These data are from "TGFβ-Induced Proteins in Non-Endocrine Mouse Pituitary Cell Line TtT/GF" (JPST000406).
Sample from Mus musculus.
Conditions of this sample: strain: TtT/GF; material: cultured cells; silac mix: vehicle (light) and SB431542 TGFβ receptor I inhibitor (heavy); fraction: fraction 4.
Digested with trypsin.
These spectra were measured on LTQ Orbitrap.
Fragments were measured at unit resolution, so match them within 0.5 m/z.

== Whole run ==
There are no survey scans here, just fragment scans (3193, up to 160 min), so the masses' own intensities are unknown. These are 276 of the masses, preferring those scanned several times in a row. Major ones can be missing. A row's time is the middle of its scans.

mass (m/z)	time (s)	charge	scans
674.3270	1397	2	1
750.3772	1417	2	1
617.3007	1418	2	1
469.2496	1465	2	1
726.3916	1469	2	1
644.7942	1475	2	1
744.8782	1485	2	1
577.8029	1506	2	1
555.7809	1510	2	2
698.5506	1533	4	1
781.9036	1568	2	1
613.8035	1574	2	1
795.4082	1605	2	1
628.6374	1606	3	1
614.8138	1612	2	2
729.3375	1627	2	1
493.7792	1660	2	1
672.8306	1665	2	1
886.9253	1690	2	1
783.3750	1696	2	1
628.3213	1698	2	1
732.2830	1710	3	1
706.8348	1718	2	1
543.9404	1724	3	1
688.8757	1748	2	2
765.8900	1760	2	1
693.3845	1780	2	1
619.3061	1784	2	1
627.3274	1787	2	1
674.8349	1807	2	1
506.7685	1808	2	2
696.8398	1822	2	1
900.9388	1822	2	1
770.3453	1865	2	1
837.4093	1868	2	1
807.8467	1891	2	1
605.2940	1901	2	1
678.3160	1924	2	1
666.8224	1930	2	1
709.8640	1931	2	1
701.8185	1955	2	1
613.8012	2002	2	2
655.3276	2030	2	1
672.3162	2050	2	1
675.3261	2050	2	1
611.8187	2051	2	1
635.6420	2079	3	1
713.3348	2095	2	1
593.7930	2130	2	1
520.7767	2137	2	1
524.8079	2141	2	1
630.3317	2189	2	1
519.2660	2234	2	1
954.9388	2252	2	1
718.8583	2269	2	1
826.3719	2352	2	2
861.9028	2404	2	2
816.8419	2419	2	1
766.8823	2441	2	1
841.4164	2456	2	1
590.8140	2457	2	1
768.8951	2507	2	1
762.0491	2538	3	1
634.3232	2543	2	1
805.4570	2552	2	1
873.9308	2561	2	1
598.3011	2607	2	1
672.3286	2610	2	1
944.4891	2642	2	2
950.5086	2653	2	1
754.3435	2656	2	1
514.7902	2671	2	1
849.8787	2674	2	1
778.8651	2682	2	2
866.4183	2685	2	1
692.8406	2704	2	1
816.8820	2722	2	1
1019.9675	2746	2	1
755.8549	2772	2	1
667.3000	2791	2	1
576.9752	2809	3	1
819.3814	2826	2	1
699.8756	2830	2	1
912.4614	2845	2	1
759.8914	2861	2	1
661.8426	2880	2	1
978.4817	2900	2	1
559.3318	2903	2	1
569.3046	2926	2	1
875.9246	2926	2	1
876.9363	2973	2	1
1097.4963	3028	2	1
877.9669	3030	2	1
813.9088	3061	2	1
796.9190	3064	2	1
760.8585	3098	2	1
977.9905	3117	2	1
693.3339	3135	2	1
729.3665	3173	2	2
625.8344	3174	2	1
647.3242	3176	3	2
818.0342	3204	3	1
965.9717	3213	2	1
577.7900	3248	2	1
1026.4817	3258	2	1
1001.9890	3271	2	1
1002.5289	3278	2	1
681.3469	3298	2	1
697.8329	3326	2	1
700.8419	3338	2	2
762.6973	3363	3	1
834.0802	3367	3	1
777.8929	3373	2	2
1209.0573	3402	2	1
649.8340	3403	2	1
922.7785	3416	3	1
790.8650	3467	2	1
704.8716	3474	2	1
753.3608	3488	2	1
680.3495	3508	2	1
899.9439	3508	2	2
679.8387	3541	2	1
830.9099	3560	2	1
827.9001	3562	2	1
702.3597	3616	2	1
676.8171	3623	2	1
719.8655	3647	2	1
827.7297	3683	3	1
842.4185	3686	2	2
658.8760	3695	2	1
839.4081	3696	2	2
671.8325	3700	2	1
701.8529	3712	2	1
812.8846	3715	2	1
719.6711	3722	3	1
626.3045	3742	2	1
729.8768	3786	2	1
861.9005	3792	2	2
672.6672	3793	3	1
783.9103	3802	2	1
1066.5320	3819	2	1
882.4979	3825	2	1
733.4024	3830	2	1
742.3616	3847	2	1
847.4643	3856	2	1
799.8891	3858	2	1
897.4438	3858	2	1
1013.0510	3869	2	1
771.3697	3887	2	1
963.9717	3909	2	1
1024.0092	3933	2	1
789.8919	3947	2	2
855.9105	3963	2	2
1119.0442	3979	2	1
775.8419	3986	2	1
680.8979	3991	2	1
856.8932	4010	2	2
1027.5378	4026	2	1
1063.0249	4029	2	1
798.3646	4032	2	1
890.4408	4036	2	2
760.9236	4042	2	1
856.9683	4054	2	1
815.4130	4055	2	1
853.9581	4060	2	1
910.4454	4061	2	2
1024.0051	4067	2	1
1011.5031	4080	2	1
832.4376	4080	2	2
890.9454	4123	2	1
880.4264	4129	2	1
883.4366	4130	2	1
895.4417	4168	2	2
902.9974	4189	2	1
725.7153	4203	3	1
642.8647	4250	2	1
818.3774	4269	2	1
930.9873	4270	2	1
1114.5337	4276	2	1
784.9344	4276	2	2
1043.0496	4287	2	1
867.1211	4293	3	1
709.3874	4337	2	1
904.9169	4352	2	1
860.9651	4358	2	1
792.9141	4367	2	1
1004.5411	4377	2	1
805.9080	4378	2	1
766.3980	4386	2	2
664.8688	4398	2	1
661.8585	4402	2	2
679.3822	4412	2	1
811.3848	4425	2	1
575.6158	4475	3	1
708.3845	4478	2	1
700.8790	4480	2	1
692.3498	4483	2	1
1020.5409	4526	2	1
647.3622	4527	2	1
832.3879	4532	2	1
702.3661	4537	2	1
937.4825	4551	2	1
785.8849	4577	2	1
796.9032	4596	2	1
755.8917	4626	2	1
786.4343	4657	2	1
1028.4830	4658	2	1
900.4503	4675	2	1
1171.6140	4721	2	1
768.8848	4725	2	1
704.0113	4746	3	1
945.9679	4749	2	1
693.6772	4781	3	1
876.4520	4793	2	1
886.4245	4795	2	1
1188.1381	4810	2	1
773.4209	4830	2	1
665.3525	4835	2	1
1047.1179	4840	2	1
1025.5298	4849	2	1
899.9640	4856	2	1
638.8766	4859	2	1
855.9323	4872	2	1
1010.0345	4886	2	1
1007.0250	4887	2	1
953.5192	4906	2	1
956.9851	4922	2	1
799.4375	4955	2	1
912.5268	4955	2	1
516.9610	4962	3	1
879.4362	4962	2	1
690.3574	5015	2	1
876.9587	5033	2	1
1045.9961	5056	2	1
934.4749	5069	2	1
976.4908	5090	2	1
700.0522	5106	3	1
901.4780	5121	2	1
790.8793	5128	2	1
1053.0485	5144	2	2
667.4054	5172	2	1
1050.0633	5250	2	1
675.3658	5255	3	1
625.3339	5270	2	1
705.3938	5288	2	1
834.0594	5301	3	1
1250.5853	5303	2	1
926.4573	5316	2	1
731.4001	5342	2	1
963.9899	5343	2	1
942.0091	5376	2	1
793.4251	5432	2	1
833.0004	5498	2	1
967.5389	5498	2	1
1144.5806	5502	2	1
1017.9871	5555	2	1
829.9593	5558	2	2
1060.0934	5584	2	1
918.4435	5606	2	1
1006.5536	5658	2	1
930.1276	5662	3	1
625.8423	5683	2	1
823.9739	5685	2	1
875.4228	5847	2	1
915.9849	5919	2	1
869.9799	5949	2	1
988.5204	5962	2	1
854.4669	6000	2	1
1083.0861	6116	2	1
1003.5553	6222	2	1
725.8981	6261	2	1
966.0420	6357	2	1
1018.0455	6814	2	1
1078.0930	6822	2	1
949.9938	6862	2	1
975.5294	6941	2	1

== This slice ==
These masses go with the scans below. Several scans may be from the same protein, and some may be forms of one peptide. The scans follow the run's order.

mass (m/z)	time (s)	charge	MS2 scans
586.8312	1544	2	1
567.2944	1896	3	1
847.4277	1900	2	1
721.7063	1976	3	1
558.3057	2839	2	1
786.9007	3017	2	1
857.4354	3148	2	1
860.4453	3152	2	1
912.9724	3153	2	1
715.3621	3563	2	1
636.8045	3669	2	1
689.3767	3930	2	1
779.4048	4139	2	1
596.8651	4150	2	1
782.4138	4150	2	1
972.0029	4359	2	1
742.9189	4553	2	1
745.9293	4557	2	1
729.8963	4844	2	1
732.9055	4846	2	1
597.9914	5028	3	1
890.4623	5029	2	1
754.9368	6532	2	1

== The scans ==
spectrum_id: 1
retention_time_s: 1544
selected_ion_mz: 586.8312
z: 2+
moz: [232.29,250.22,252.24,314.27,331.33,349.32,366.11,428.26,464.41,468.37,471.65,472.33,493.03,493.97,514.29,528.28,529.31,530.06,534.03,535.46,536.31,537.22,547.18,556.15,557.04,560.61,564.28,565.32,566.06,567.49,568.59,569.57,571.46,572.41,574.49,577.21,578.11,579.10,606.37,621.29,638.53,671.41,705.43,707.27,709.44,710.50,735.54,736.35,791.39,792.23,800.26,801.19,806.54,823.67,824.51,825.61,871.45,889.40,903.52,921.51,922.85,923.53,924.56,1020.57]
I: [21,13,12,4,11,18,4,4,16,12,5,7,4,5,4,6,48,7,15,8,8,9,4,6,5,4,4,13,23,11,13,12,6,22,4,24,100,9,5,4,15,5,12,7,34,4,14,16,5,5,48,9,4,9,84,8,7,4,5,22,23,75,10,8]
Best match: DK[Label:13C(6)]VDAAVSEVK[Label:13C(6)] (very strong, 99%)
Protein: Receptor-interacting serine/threonine-protein kinase 3 (Ripk3, Q9QZL0)
Fragment matches:
b2-H2O	232.29
b2	250.22
y2	252.24
b3-H2O	331.33
b3	349.32
b4	464.41
y4	468.37
y10^2+	529.31
b5	535.46
y5	567.49
precursor-H2O^2+	578.11
b6	606.37
y6	638.53
b7	705.43
y7	709.44
y7 M+1	710.50
y8-H2O	806.54
y8	824.51
y8 M+1	825.61
b9-H2O	903.52
b9	921.51
y9	923.53
y9 M+1	924.56
b10	1020.57

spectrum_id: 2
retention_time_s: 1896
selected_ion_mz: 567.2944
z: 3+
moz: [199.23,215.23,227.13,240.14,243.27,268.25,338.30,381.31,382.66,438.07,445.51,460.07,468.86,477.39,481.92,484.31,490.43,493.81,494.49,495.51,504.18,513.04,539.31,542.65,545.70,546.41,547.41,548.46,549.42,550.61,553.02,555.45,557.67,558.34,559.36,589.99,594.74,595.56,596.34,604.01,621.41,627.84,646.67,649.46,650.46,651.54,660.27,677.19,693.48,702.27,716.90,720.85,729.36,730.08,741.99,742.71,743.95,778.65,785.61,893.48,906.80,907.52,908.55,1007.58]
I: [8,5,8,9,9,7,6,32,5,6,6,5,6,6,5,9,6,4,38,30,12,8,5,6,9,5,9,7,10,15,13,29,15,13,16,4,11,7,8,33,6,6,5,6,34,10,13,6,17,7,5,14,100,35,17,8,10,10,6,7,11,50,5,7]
Best match: LESEHPDQAQAILSR[Label:13C(6)] (very strong, 99%)
Protein: Spectrin beta chain, non-erythrocytic 1 (Sptbn1, Q62261)
Fragment matches:
a2	215.23
b2	243.27
y2	268.25
y3	381.31
b8^2+	468.86
y4-NH3	477.39
y4	494.49
b9^2+ or y9^2+	504.18
y5-H2O	547.41
y10^2+	553.02
b10-H2O^2+	559.36
b5	596.34
b11^2+	604.01
y11^2+	621.41
b12^2+	660.27
y6 or b6	693.48
b13^2+	716.90
y13^2+	729.36

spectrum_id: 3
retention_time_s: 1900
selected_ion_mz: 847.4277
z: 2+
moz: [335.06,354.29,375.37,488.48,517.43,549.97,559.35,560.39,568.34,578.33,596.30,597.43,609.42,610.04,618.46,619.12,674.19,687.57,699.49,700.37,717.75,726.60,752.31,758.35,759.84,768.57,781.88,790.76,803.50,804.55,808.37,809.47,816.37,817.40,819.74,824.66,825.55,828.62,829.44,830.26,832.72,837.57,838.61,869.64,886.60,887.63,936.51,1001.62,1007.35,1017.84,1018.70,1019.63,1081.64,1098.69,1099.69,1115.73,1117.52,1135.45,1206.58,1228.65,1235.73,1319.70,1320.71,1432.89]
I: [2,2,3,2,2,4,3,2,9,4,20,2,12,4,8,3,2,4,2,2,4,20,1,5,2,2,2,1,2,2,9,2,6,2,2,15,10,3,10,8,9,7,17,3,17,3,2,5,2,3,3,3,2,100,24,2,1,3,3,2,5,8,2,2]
Relative to scan 2, the neutral mass is about 6.02 Da lighter. The peaks in common include scan 2's b5. Shifted by that mass, divided by the ion's charge: that scan's y3 to 375.37, y4 to 488.48, y10^2+ to 549.97, y11^2+ to 618.46, y13^2+ to 726.60.
Best match: LESEHPDQAQAILSR (very strong, 99%)
Protein: Spectrin beta chain, non-erythrocytic 1 (Sptbn1, Q62261)
Fragment matches:
y3	375.37
y4	488.48
y10^2+	549.97
y5	559.35
a5	568.34
b5-H2O	578.33
b5	596.30
b5 M+1	597.43
y11-H2O^2+	609.42
y11^2+	618.46
y6	687.57
y13^2+	726.60
b7	808.37
b7 M+1	809.47
precursor-H2O^2+	838.61
y8-NH3	869.64
y8	886.60
y8 M+1	887.63
b8	936.51
y9	1001.62
y10-NH3	1081.64
y10	1098.69
y10 M+1	1099.69
b10-H2O	1117.52
b10	1135.45
b11	1206.58
y11	1235.73
b12	1319.70
b12 M+1	1320.71
b13	1432.89

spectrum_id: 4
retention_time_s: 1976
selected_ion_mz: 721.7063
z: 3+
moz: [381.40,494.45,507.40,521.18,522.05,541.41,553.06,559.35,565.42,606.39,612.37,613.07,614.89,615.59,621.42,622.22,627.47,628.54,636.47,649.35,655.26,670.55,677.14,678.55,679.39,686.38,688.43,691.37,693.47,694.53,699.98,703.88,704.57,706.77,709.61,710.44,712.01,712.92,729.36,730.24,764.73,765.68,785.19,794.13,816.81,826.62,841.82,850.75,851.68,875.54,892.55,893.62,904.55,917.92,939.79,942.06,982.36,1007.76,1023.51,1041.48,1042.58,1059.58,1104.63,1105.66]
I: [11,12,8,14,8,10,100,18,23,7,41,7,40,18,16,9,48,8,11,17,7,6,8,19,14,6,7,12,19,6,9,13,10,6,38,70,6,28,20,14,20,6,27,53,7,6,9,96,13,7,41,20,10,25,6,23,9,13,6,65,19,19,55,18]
Relative to scan 2, the neutral mass is about 463.24 Da heavier. Shared peaks include scan 2's y3, y4, y10^2+, y11^2+ and y13^2+. Shifted by that mass: that scan's b5 to 1059.58 (b9 here).
Best match: EAEK[Label:13C(6)]LESEHPDQAQAILSR[Label:13C(6)] (very strong, 99%)
Protein: Spectrin beta chain, non-erythrocytic 1 (Sptbn1, Q62261)
Fragment matches:
y3	381.40
y4	494.45
y10^2+	553.06
b5-H2O	559.35
y5	565.42
y16^3+ or y11-H2O^2+	612.37
y11^2+	621.42
b11-H2O^2+	627.47
b11^2+	636.47
b6-H2O	688.43
b12-H2O^2+	691.37
y6	693.47
y6 M+1	694.53
y13^2+	729.36
y14^2+	794.13
b15-H2O^2+	826.62
y15^2+	850.75
y8-NH3	875.54
y8	892.55
y8 M+1	893.62
b8-H2O	904.55
y17^2+	982.36
b9	1059.58
y10	1104.63
y10 M+1	1105.66

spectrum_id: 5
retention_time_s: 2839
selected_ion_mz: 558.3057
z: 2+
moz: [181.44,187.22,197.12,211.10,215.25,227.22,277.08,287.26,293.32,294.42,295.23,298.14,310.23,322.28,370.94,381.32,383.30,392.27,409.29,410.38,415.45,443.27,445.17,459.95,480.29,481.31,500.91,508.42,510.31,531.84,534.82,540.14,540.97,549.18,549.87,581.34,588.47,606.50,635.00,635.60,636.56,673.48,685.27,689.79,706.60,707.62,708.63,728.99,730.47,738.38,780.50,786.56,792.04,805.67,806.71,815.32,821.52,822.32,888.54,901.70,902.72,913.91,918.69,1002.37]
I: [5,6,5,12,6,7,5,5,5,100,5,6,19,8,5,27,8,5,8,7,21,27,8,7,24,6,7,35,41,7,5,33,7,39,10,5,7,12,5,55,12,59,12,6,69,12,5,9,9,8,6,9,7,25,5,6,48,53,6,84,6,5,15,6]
Best match: ITDLYTDLR[Label:13C(6)] (very strong, 99%)
Protein: Spectrin beta chain, non-erythrocytic 1 (Sptbn1, Q62261)
Fragment matches:
y1	181.44
a2	187.22
b2-H2O	197.12
b2	215.25
y2	294.42
y3-NH3	392.27
y3	409.29
a4	415.45
b4	443.27
y4	510.31
precursor-H2O^2+	549.18
b5-H2O	588.47
b5	606.50
y5	673.48
y6	786.56
b7	822.32
y7	901.70
y7 M+1	902.72

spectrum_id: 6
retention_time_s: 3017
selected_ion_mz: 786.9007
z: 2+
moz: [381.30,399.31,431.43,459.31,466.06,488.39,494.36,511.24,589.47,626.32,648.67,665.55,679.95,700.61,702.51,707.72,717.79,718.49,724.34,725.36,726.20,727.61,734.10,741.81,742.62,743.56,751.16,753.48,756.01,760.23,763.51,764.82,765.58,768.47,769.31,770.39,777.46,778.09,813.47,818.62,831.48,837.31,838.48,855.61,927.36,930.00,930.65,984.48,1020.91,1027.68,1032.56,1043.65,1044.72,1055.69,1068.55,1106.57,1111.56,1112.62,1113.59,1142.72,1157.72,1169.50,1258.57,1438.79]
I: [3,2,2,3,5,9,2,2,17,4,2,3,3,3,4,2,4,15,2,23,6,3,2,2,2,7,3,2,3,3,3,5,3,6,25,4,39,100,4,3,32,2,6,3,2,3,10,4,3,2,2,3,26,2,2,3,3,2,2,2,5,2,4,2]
Best match: QGETLNVLETGYSR[Label:13C(6)] (very strong, 99%)
Protein: Extracellular matrix protein 1 (Ecm1, Q61508)
Fragment matches:
b4-NH3	399.31
y3	431.43
y8^2+	466.06
y4	488.39
y5	589.47
b6-NH3	626.32
y6	718.49
b7-NH3	725.36
b7-NH3 M+1	726.20
precursor-H2O^2+	778.09
y7-H2O	813.47
y7	831.48
b8-NH3	838.48
b8	855.61
y8	930.65
b9	984.48
y9-NH3	1027.68
y9	1044.72
b10-NH3	1068.55
b11	1142.72
y10	1157.72

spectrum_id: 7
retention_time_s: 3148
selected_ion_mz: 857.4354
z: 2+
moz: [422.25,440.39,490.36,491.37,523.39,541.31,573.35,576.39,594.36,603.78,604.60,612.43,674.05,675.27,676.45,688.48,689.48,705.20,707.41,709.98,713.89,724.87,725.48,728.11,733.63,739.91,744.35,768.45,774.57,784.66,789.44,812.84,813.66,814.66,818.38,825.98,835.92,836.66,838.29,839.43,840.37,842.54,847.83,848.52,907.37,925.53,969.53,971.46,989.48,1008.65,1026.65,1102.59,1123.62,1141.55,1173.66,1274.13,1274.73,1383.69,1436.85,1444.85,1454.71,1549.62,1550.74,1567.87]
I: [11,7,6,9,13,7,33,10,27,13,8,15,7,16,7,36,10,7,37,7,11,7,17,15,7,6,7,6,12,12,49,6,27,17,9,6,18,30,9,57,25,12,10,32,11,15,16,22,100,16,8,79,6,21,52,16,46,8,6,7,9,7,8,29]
Best match: GPDGLTALEATDNQAIK (very strong, 99%)
Protein: Myotrophin (Mtpn, P62774)
Fragment matches:
b5-H2O	422.25
b5	440.39
b6-H2O	523.39
b6	541.31
y5	573.35
b7-H2O	594.36
b7	612.43
y6	688.48
y6 M+1	689.48
b8-H2O	707.41
y14-H2O^2+	713.89
b8	725.48
y7	789.44
y8-H2O	842.54
precursor-H2O^2+	848.52
b10	925.53
y9-H2O	971.46
y9	989.48
b11	1026.65
y10	1102.59
b12-H2O	1123.62
b12	1141.55
y11	1173.66
y12	1274.73
b14	1383.69
b15-H2O	1436.85
y14	1444.85
b15	1454.71
b16-NH3	1550.74
b16	1567.87

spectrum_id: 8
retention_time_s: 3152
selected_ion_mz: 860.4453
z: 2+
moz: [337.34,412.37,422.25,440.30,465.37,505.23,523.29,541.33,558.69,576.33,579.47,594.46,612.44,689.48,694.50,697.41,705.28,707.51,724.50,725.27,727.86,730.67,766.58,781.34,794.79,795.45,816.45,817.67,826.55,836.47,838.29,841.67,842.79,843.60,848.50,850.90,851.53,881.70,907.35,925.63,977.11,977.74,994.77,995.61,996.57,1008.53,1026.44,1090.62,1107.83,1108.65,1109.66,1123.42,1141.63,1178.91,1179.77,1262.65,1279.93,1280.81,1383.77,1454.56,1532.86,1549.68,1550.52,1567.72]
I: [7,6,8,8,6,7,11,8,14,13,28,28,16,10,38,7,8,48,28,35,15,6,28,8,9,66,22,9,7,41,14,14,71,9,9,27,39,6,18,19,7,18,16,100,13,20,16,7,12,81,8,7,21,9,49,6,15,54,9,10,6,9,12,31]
Against scan 7, this peptide measures about 6.02 Da heavier. Shared peaks include that scan's b5, b6, b7, b10, b12, b14 and b16. Shifted by that mass: scan 7's y5 to 579.47, y6 to 694.50, y7 to 795.45, y9 to 995.61, y10 to 1108.65.
Best match: GPDGLTALEATDNQAIK[Label:13C(6)] (very strong, 99%)
Protein: Myotrophin (Mtpn, P62774)
Fragment matches:
y3	337.34
a5	412.37
b5-H2O	422.25
b5	440.30
y4	465.37
b6-H2O	523.29
b6	541.33
y5	579.47
b7-H2O	594.46
b7	612.44
y6	694.50
b8-H2O	707.51
y7	795.45
a9	826.55
b9-H2O	836.47
y8-H2O	848.50
precursor-H2O^2+	851.53
b10	925.63
y9	995.61
y9 M+1	996.57
b11-H2O	1008.53
y10-H2O	1090.62
y10	1108.65
y10 M+1	1109.66
b12	1141.63
y11	1179.77
y12-H2O	1262.65
y12	1280.81
b14	1383.77
b16	1567.72

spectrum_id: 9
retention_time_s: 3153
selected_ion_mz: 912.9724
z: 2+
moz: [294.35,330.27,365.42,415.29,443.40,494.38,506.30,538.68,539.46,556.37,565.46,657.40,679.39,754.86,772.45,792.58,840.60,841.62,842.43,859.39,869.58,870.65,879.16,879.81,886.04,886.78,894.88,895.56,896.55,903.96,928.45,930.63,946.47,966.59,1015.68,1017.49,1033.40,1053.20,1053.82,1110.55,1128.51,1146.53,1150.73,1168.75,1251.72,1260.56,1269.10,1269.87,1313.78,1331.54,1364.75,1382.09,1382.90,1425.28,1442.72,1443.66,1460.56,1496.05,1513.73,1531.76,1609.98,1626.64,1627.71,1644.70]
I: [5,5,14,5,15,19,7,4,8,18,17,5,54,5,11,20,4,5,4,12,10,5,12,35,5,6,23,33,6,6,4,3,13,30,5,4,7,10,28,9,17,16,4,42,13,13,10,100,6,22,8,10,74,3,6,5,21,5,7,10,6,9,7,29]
Best match: SQNIITDSSSLNAEAIR[Label:13C(6)] (very strong, 99%)
Protein: Spectrin beta chain, non-erythrocytic 1 (Sptbn1, Q62261)
Fragment matches:
y2	294.35
b3	330.27
y3	365.42
a4	415.29
b4	443.40
y4	494.38
b5-NH3	539.46
b5	556.37
y5	565.46
b6	657.40
y6	679.39
b7	772.45
y7	792.58
b8-H2O	841.62
b8	859.39
y16^2+	869.58
y8	879.81
precursor-H2O^2+	903.96
b9-H2O	928.45
b9	946.47
y9	966.59
b10-H2O	1015.68
b10	1033.40
y10	1053.82
b11-H2O	1128.51
b11	1146.53
y11-H2O	1150.73
y11	1168.75
y12-H2O	1251.72
b12	1260.56
y12	1269.87
b13-H2O	1313.78
b13	1331.54
y13-H2O	1364.75
y13	1382.90
b14-H2O	1442.72
b14	1460.56
y14	1496.05
b15-H2O	1513.73
b15	1531.76
y15	1609.98
b16	1644.70

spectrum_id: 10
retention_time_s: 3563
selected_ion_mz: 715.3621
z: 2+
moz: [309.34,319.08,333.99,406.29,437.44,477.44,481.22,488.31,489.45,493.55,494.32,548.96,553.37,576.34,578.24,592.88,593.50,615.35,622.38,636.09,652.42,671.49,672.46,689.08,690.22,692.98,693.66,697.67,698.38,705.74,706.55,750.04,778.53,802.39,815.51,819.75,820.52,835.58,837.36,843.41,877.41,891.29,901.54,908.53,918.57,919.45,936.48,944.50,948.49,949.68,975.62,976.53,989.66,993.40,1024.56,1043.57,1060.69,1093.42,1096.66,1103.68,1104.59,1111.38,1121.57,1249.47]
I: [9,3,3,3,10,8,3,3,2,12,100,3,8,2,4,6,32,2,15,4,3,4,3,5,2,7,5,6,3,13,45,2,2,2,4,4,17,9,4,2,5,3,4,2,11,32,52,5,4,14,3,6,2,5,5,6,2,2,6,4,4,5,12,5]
Best match: GEFFNELVGQQR[Label:13C(6)] (very strong, 99%)
Protein: Integrin beta-1 (Itgb1, P09055)
Fragment matches:
y2	309.34
y3	437.44
y4-NH3	477.44
b4	481.22
y4	494.32
y9^2+	548.96
y5-NH3	576.34
b5-NH3	578.24
y5	593.50
y10^2+	622.38
b7-NH3	820.52
y7	835.58
b7	837.36
a8	908.53
b8-H2O	918.57
b8-NH3	919.45
b8	936.48
y8	949.68
b9-H2O	975.62
b9-NH3	976.53
b9	993.40
y9	1096.66
b10-H2O	1103.68
b10-NH3	1104.59
b10	1121.57

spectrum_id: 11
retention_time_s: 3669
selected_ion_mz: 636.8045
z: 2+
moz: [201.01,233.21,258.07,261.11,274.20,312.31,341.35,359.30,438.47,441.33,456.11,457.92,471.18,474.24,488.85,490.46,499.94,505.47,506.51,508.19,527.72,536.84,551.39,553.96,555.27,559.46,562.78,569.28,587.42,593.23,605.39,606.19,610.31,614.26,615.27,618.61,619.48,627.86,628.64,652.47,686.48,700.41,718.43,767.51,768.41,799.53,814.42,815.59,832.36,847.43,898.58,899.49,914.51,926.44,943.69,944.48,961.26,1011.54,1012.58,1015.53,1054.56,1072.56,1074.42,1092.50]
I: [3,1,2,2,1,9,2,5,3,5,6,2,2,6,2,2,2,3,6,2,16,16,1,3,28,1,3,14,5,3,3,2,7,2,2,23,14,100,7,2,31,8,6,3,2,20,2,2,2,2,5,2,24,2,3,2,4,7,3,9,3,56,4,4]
Best match: SLGTDLMNEMR[Label:13C(6)] (very strong, 99%)
Protein: Integrin beta-1 (Itgb1, P09055)
Fragment matches:
y2	312.31
b4	359.30
y3	441.33
b5	474.24
y9^2+	536.84
y4	555.27
b6-H2O	569.28
b6	587.42
precursor-H2O^2+	627.86
y5	686.48
b7-H2O	700.41
b7	718.43
y6	799.53
b8-H2O	814.42
b8-NH3	815.59
y7	914.51
y8	1015.53
y9-H2O	1054.56
y9	1072.56
b10	1092.50

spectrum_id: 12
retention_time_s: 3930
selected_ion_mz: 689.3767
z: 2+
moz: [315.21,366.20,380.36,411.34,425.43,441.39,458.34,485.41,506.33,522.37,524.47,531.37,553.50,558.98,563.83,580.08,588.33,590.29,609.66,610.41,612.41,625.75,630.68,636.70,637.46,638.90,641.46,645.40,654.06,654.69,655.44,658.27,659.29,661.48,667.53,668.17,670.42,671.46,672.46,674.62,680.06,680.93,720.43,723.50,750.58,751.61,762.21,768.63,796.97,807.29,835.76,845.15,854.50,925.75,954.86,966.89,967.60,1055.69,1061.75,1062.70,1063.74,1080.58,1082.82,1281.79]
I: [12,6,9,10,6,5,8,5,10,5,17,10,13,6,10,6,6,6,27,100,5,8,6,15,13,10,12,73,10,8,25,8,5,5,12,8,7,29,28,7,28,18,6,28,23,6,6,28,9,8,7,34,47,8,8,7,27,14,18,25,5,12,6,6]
Best match: TPVLLMLGQEDR[Label:13C(6)] (very strong, 99%)
Protein: Acylamino-acid-releasing enzyme (Apeh, Q8R146)
Fragment matches:
b4	411.34
y3	425.43
b5	524.47
y4	553.50
y5	610.41
y11^2+	638.90
b6	655.44
y6	723.50
b7-H2O	750.58
b7-H2O M+1	751.61
b7	768.63
y7	854.50
a9	925.75
y8	967.60
y9-H2O	1062.70
y9	1080.58
b10	1082.82

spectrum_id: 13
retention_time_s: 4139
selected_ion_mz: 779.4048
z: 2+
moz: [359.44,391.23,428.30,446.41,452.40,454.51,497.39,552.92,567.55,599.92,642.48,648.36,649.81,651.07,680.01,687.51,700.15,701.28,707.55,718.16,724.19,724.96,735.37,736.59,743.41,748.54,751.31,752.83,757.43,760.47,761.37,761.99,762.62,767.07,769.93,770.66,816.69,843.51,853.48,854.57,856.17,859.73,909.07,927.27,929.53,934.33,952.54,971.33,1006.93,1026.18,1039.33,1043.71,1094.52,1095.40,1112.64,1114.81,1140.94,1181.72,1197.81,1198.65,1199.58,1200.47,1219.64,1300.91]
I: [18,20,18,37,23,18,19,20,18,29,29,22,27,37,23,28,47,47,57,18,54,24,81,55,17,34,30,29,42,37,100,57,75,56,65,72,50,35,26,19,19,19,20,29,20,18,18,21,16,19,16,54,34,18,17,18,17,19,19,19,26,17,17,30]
Best match: EQWANLEQLSAIR (very strong, 99%)
Protein: Spectrin beta chain, non-erythrocytic 1 (Sptbn1, Q62261)
Fragment matches:
y3	359.44
y4-H2O	428.30
y4	446.41
b4-H2O	497.39
y11^2+	651.07
y6	687.51
precursor-H2O^2+	770.66
y7	816.69
b7-H2O	853.48
y8	929.53
y9	1043.71
b9	1112.64
y10	1114.81
b10-H2O	1181.72
b10	1199.58
b10 M+1	1200.47
y11	1300.91

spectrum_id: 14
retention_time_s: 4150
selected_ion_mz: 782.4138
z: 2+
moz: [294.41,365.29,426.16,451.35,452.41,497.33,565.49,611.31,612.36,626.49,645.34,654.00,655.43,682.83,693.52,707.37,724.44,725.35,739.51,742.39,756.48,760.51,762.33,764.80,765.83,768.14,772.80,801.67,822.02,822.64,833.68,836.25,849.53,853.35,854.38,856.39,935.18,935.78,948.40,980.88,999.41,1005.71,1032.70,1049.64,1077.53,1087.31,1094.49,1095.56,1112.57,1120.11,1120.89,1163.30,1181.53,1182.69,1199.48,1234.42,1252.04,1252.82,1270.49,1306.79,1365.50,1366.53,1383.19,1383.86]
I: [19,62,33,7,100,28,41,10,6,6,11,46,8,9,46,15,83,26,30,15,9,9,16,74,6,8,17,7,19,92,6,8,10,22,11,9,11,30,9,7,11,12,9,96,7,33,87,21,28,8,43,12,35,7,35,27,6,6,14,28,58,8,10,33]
Relative to scan 13, the neutral mass is about 6.02 Da heavier. Recurring here: scan 13's b9 and b10. Shifted by that mass: scan 13's y3 to 365.29, y4 to 452.41, y6 to 693.52, y7 to 822.64, y8 to 935.78.
Best match: EQWANLEQLSAIR[Label:13C(6)] (very strong, 99%)
Protein: Spectrin beta chain, non-erythrocytic 1 (Sptbn1, Q62261)
Fragment matches:
y2	294.41
y3	365.29
b3-H2O	426.16
y4	452.41
b4-H2O	497.33
y5	565.49
b5-H2O	611.31
y11^2+	654.00
y6	693.52
b6-H2O	724.44
b6-H2O M+1	725.35
b6	742.39
y7	822.64
b7-H2O	853.35
b7-H2O M+1	854.38
y8	935.78
b8	999.41
y9-NH3	1032.70
y9	1049.64
b9	1112.57
y10	1120.89
b10	1199.48
b11	1270.49
y11	1306.79
b12	1383.86

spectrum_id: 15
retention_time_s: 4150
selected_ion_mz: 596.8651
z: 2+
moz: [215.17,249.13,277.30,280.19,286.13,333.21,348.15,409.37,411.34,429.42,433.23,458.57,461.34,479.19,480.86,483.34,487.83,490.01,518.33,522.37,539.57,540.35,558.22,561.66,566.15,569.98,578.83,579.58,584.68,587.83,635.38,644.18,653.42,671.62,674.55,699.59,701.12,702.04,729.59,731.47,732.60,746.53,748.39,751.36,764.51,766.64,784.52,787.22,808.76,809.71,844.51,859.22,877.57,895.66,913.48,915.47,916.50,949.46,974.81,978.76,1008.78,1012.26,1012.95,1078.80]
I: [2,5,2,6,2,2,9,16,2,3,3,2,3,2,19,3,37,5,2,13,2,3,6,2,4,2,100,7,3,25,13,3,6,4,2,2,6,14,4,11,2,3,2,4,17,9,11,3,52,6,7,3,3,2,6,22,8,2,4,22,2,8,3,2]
Best match: LTTLELLEVR[Label:13C(6)] (very strong, 99%)
Protein: Spectrin beta chain, non-erythrocytic 1 (Sptbn1, Q62261)
Fragment matches:
b2	215.17
y2	280.19
y3	409.37
b4-H2O	411.34
b4	429.42
y8-H2O^2+	480.86
y8^2+	490.01
y4	522.37
b5	558.22
precursor-H2O^2+	587.83
y5	635.38
b6-H2O	653.42
y6-H2O	746.53
y6	764.51
b7-H2O	766.64
b7	784.52
y7	877.57
b8	913.48
y8	978.76

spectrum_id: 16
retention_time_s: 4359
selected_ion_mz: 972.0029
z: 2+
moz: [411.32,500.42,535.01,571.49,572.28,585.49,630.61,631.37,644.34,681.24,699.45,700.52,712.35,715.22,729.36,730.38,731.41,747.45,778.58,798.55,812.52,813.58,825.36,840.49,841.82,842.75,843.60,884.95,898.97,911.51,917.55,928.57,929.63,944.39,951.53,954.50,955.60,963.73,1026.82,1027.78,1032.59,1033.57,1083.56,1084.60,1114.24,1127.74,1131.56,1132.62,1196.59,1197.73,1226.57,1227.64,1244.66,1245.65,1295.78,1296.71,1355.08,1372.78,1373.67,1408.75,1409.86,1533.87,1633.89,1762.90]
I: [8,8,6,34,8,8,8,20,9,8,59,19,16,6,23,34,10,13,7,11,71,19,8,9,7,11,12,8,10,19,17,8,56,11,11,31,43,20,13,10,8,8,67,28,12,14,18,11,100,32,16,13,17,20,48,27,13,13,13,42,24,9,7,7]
Best match: TYGNVLVLDGVIQC[Carbamidomethyl]TER[Label:13C(6)] (very strong, 98%)
Protein: Spermidine synthase (Srm, Q64674)
Fragment matches:
y3	411.32
y4	571.49
b6-NH3	631.37
y5-H2O	681.24
y5	699.45
y5 M+1	700.52
b7-H2O	729.36
b7-NH3	730.38
b7-NH3 M+1	731.41
b7	747.45
y6	812.52
y6 M+1	813.58
b8-NH3	843.60
y7	911.51
y8-NH3	951.53
b10	1032.59
y9	1083.56
y9 M+1	1084.60
b11	1131.56
b11 M+1	1132.62
y10	1196.59
y10 M+1	1197.73
b12-H2O	1226.57
b12-H2O M+1	1227.64
b12	1244.66
y11	1295.78
y11 M+1	1296.71
b13	1372.78
b13 M+1	1373.67
y12	1408.75
y12 M+1	1409.86
b15	1633.89
b16	1762.90

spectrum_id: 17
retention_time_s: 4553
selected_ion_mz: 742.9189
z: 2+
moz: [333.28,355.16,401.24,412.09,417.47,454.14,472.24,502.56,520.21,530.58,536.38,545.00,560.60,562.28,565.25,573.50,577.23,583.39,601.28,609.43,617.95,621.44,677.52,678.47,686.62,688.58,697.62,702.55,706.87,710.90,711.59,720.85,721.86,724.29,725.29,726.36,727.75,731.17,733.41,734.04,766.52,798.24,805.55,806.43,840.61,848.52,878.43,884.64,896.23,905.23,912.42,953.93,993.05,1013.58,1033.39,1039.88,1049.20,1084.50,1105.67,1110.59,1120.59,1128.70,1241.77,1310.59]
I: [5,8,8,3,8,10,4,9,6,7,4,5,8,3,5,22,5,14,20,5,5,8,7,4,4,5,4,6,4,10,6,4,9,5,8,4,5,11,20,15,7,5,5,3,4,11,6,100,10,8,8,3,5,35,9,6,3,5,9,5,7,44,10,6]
Best match: SGVLDEPTIATILR (very strong, 99%)
Protein: Serine/threonine-protein kinase OSR1 (Oxsr1, Q6P9R2)
Fragment matches:
y3	401.24
b5-H2O	454.14
b5	472.24
y4	502.56
y5	573.50
b6-H2O	583.39
b6	601.28
y11^2+	621.44
y6	686.62
precursor-H2O^2+	734.04
y8	884.64
b9	912.42
y9	1013.58
b11	1084.50
y10-H2O	1110.59
y10	1128.70
y11	1241.77

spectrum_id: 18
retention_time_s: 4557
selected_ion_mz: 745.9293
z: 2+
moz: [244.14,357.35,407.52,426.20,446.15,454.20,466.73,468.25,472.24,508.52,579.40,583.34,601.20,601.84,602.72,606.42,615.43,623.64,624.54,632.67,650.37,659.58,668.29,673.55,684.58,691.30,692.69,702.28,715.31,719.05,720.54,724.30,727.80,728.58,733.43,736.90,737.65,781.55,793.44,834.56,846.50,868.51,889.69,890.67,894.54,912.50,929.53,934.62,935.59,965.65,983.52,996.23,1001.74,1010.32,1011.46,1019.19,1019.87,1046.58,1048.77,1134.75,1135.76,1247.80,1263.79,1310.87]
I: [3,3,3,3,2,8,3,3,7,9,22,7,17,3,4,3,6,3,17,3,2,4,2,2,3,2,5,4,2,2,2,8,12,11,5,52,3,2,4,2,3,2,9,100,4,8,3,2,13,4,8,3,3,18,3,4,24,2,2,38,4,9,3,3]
Compared with scan 17, the neutral mass is about 6.02 Da heavier. Recurring here: scan 17's b5, b6 and b9. Moved by the same mass: scan 17's y3 to 407.52, y4 to 508.52, y5 to 579.40, y6 to 692.69, y8 to 890.67.
Best match: SGVLDEPTIATILR[Label:13C(6)] (very strong, 99%)
Protein: Serine/threonine-protein kinase OSR1 (Oxsr1, Q6P9R2)
Fragment matches:
b3	244.14
b4	357.35
y3	407.52
b5-H2O	454.20
b5	472.24
y4	508.52
y5	579.40
b6-H2O	583.34
b6	601.20
y11^2+	624.54
y6	692.69
precursor-H2O^2+	736.90
b8-H2O	781.55
y7	793.44
y8	890.67
b9-H2O	894.54
b9	912.50
b10-H2O	965.65
b10	983.52
y9-H2O	1001.74
y9	1019.87
y10	1134.75
y10 M+1	1135.76
y11	1247.80
b13	1310.87

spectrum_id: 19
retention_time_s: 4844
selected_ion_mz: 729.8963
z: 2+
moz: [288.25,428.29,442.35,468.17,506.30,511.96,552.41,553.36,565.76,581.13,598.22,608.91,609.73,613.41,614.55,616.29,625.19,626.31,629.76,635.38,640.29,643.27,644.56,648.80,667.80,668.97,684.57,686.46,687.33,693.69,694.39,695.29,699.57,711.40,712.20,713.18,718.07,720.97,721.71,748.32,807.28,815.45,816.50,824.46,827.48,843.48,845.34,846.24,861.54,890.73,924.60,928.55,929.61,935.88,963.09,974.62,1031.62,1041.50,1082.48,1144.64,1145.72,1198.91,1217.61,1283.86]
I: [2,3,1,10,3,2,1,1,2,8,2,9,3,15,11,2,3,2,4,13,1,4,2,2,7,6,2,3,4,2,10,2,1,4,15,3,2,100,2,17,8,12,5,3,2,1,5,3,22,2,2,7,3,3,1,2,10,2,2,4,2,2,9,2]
Best match: QLWGLLIEETEK (very strong, 99%)
Protein: Spectrin beta chain, non-erythrocytic 1 (Sptbn1, Q62261)
Fragment matches:
b3	428.29
b4-NH3	468.17
y4	506.30
b5-NH3	581.13
b5	598.22
y5	635.38
b6-NH3	694.39
b6-NH3 M+1	695.29
b6	711.40
precursor-H2O^2+	720.97
y6	748.32
b7	824.46
y7	861.54
y9	1031.62
y10	1217.61

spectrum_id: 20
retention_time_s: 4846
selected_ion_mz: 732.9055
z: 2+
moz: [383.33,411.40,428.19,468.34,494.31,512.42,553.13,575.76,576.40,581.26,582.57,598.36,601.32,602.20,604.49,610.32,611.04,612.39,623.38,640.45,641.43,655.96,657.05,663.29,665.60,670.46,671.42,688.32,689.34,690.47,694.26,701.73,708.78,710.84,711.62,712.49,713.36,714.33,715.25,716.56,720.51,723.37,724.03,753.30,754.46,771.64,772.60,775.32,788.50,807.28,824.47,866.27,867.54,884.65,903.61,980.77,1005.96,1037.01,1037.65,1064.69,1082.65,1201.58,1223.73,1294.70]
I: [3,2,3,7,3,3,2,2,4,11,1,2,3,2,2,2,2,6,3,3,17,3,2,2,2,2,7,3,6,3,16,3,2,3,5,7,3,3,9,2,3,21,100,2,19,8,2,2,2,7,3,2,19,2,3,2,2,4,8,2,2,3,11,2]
Relative to scan 19, the neutral mass is about 6.02 Da heavier. The peaks in common include scan 19's b3, b5, b6 and b7. Moved by the same mass: that scan's y4 to 512.42, y5 to 641.43, y6 to 754.46, y7 to 867.54, y9 to 1037.65.
Best match: QLWGLLIEETEK[Label:13C(6)] (very strong, 99%)
Protein: Spectrin beta chain, non-erythrocytic 1 (Sptbn1, Q62261)
Fragment matches:
y3	383.33
b3	428.19
b4-NH3	468.34
y4-H2O	494.31
y4	512.42
b5-NH3	581.26
b5	598.36
y10^2+	612.39
y5-H2O	623.38
y5	641.43
b6	711.62
precursor-H2O^2+	724.03
y6	754.46
b7	824.47
y7	867.54
y9	1037.65
b9	1082.65
y10	1223.73
b11-H2O	1294.70

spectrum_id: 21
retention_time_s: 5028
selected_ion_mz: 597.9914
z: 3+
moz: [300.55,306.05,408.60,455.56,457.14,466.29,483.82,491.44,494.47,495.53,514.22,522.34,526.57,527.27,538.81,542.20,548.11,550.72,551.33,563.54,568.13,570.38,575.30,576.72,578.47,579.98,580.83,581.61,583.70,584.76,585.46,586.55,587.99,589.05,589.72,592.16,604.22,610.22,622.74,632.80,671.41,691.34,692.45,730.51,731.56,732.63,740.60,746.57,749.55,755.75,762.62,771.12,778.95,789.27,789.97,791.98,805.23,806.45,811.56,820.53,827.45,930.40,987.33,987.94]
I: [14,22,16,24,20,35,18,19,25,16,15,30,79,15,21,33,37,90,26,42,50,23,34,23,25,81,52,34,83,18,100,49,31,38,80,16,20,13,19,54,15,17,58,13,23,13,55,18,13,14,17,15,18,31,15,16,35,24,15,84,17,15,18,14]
Best match: TK[Label:13C(6)]DDIIIC[Carbamidomethyl]EIGEVFK[Label:13C(6)] (very strong, 99%)
Protein: Sorting and assembly machinery component 50 homolog (Samm50, Q8BGH2)
Fragment matches:
b4	466.29
y8^2+	494.47
b9^2+	548.11
y9^2+	550.72
y5	585.46
y5 M+1	586.55
precursor-H2O^3+	592.16
b11^2+	632.80
b6	692.45
y13^2+	778.95
b14^2+	820.53
y7	827.45

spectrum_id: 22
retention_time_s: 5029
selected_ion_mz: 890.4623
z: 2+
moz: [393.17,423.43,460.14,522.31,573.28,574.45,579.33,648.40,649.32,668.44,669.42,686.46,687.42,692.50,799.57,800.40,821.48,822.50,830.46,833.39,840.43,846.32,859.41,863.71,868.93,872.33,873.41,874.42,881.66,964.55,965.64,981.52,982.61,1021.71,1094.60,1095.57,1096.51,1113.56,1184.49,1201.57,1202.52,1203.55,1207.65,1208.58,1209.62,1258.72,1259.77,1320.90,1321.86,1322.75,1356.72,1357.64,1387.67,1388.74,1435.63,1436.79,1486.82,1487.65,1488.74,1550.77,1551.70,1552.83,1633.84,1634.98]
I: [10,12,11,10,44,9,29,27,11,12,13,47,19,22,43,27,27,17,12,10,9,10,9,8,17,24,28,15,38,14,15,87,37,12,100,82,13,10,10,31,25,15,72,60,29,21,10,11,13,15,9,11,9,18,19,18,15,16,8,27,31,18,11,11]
Best match: TKDDIIIC[Carbamidomethyl]EIGEVFK (very strong, 99%)
Protein: Sorting and assembly machinery component 50 homolog (Samm50, Q8BGH2)
Fragment matches:
y3	393.17
b4	460.14
y4	522.31
b5	573.28
b5 M+1	574.45
y5	579.33
b6-H2O	668.44
b6-NH3	669.42
b6	686.46
b6 M+1	687.42
y6	692.50
b7	799.57
b7 M+1	800.40
y7	821.48
y7 M+1	822.50
precursor-H2O^2+	881.66
y8	981.52
y8 M+1	982.61
y9	1094.60
y9 M+1	1095.57
b10	1201.57
b10 M+1	1202.52
y10	1207.65
y10 M+1	1208.58
b11	1258.72
b11 M+1	1259.77
y11	1320.90
b12	1387.67
b13	1486.82
b13 M+1	1487.65
y13	1550.77
y13 M+1	1551.70
b14	1633.84
b14 M+1	1634.98

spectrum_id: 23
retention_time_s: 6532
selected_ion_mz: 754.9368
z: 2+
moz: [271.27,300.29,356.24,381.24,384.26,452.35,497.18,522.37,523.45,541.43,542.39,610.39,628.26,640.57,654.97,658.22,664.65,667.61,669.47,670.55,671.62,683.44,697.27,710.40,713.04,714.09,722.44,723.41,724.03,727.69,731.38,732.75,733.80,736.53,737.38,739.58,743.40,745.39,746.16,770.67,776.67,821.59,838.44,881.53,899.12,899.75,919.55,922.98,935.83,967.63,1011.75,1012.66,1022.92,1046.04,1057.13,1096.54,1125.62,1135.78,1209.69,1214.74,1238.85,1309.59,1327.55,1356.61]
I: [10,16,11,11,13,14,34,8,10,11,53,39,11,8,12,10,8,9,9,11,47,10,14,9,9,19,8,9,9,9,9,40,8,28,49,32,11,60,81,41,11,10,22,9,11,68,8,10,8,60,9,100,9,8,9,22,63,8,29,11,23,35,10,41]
Best match: AQALLLEVEEIFK[Label:13C(6)] (very strong, 99%)
Protein: Ectonucleoside triphosphate diphosphohydrolase 5 (Entpd5, Q9WUZ9)
Fragment matches:
b3	271.27
y2	300.29
a4	356.24
b4	384.26
b5	497.18
y4	542.39
b6	610.39
y5	671.62
b7-NH3	722.44
b7	739.58
precursor-H2O^2+	746.16
y6	770.67
b8-NH3	821.59
b8	838.44
y7-H2O	881.53
y7	899.75
b9	967.63
y8	1012.66
b10	1096.54
y9	1125.62
b11	1209.69
y10	1238.85
y11	1309.59
b12	1356.61

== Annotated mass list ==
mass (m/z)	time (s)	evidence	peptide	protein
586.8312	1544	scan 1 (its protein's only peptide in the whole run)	DK[Label:13C(6)]VDAAVSEVK[Label:13C(6)]	Ripk3 (rests on one peptide)
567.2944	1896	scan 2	LESEHPDQAQAILSR[Label:13C(6)]	Sptbn1
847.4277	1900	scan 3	LESEHPDQAQAILSR	Sptbn1
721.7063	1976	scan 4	EAEK[Label:13C(6)]LESEHPDQAQAILSR[Label:13C(6)]	Sptbn1
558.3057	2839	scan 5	ITDLYTDLR[Label:13C(6)]	Sptbn1
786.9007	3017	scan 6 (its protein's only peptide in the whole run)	QGETLNVLETGYSR[Label:13C(6)]	Ecm1 (rests on one peptide)
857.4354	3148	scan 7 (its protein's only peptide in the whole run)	GPDGLTALEATDNQAIK	Mtpn (rests on one peptide)
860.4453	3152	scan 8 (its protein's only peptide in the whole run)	GPDGLTALEATDNQAIK[Label:13C(6)]	Mtpn (rests on one peptide)
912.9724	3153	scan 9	SQNIITDSSSLNAEAIR[Label:13C(6)]	Sptbn1
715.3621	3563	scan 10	GEFFNELVGQQR[Label:13C(6)]	Itgb1
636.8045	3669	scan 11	SLGTDLMNEMR[Label:13C(6)]	Itgb1
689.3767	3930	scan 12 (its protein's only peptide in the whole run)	TPVLLMLGQEDR[Label:13C(6)]	Apeh (rests on one peptide)
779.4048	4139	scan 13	EQWANLEQLSAIR	Sptbn1
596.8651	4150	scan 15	LTTLELLEVR[Label:13C(6)]	Sptbn1
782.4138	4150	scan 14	EQWANLEQLSAIR[Label:13C(6)]	Sptbn1
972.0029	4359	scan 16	TYGNVLVLDGVIQC[Carbamidomethyl]TER[Label:13C(6)]	Srm
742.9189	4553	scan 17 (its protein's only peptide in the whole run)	SGVLDEPTIATILR	Oxsr1 (rests on one peptide)
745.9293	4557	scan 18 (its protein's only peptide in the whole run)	SGVLDEPTIATILR[Label:13C(6)]	Oxsr1 (rests on one peptide)
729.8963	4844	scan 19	QLWGLLIEETEK	Sptbn1
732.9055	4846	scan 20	QLWGLLIEETEK[Label:13C(6)]	Sptbn1
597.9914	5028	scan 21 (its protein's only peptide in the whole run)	TK[Label:13C(6)]DDIIIC[Carbamidomethyl]EIGEVFK[Label:13C(6)]	Samm50 (rests on one peptide)
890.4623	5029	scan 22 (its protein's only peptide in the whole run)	TKDDIIIC[Carbamidomethyl]EIGEVFK	Samm50 (rests on one peptide)
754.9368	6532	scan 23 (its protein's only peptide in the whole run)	AQALLLEVEEIFK[Label:13C(6)]	Entpd5 (rests on one peptide)

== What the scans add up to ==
- Scans 2, 3, 4, 5, 9, 13, 14, 15, 19 and 20: 7 peptides of Spectrin beta chain, non-erythrocytic 1 (Sptbn1, Q62261). These scans cover residues 75-83, 724-736, 1018-1036, 1548-1564, 1572-1583 and 2079-2088 of its 2363 residues.
- Scans 10 and 11: 2 peptides of Integrin beta-1 (Itgb1, P09055). These scans cover residues 164-174 and 229-240 of its 798 residues.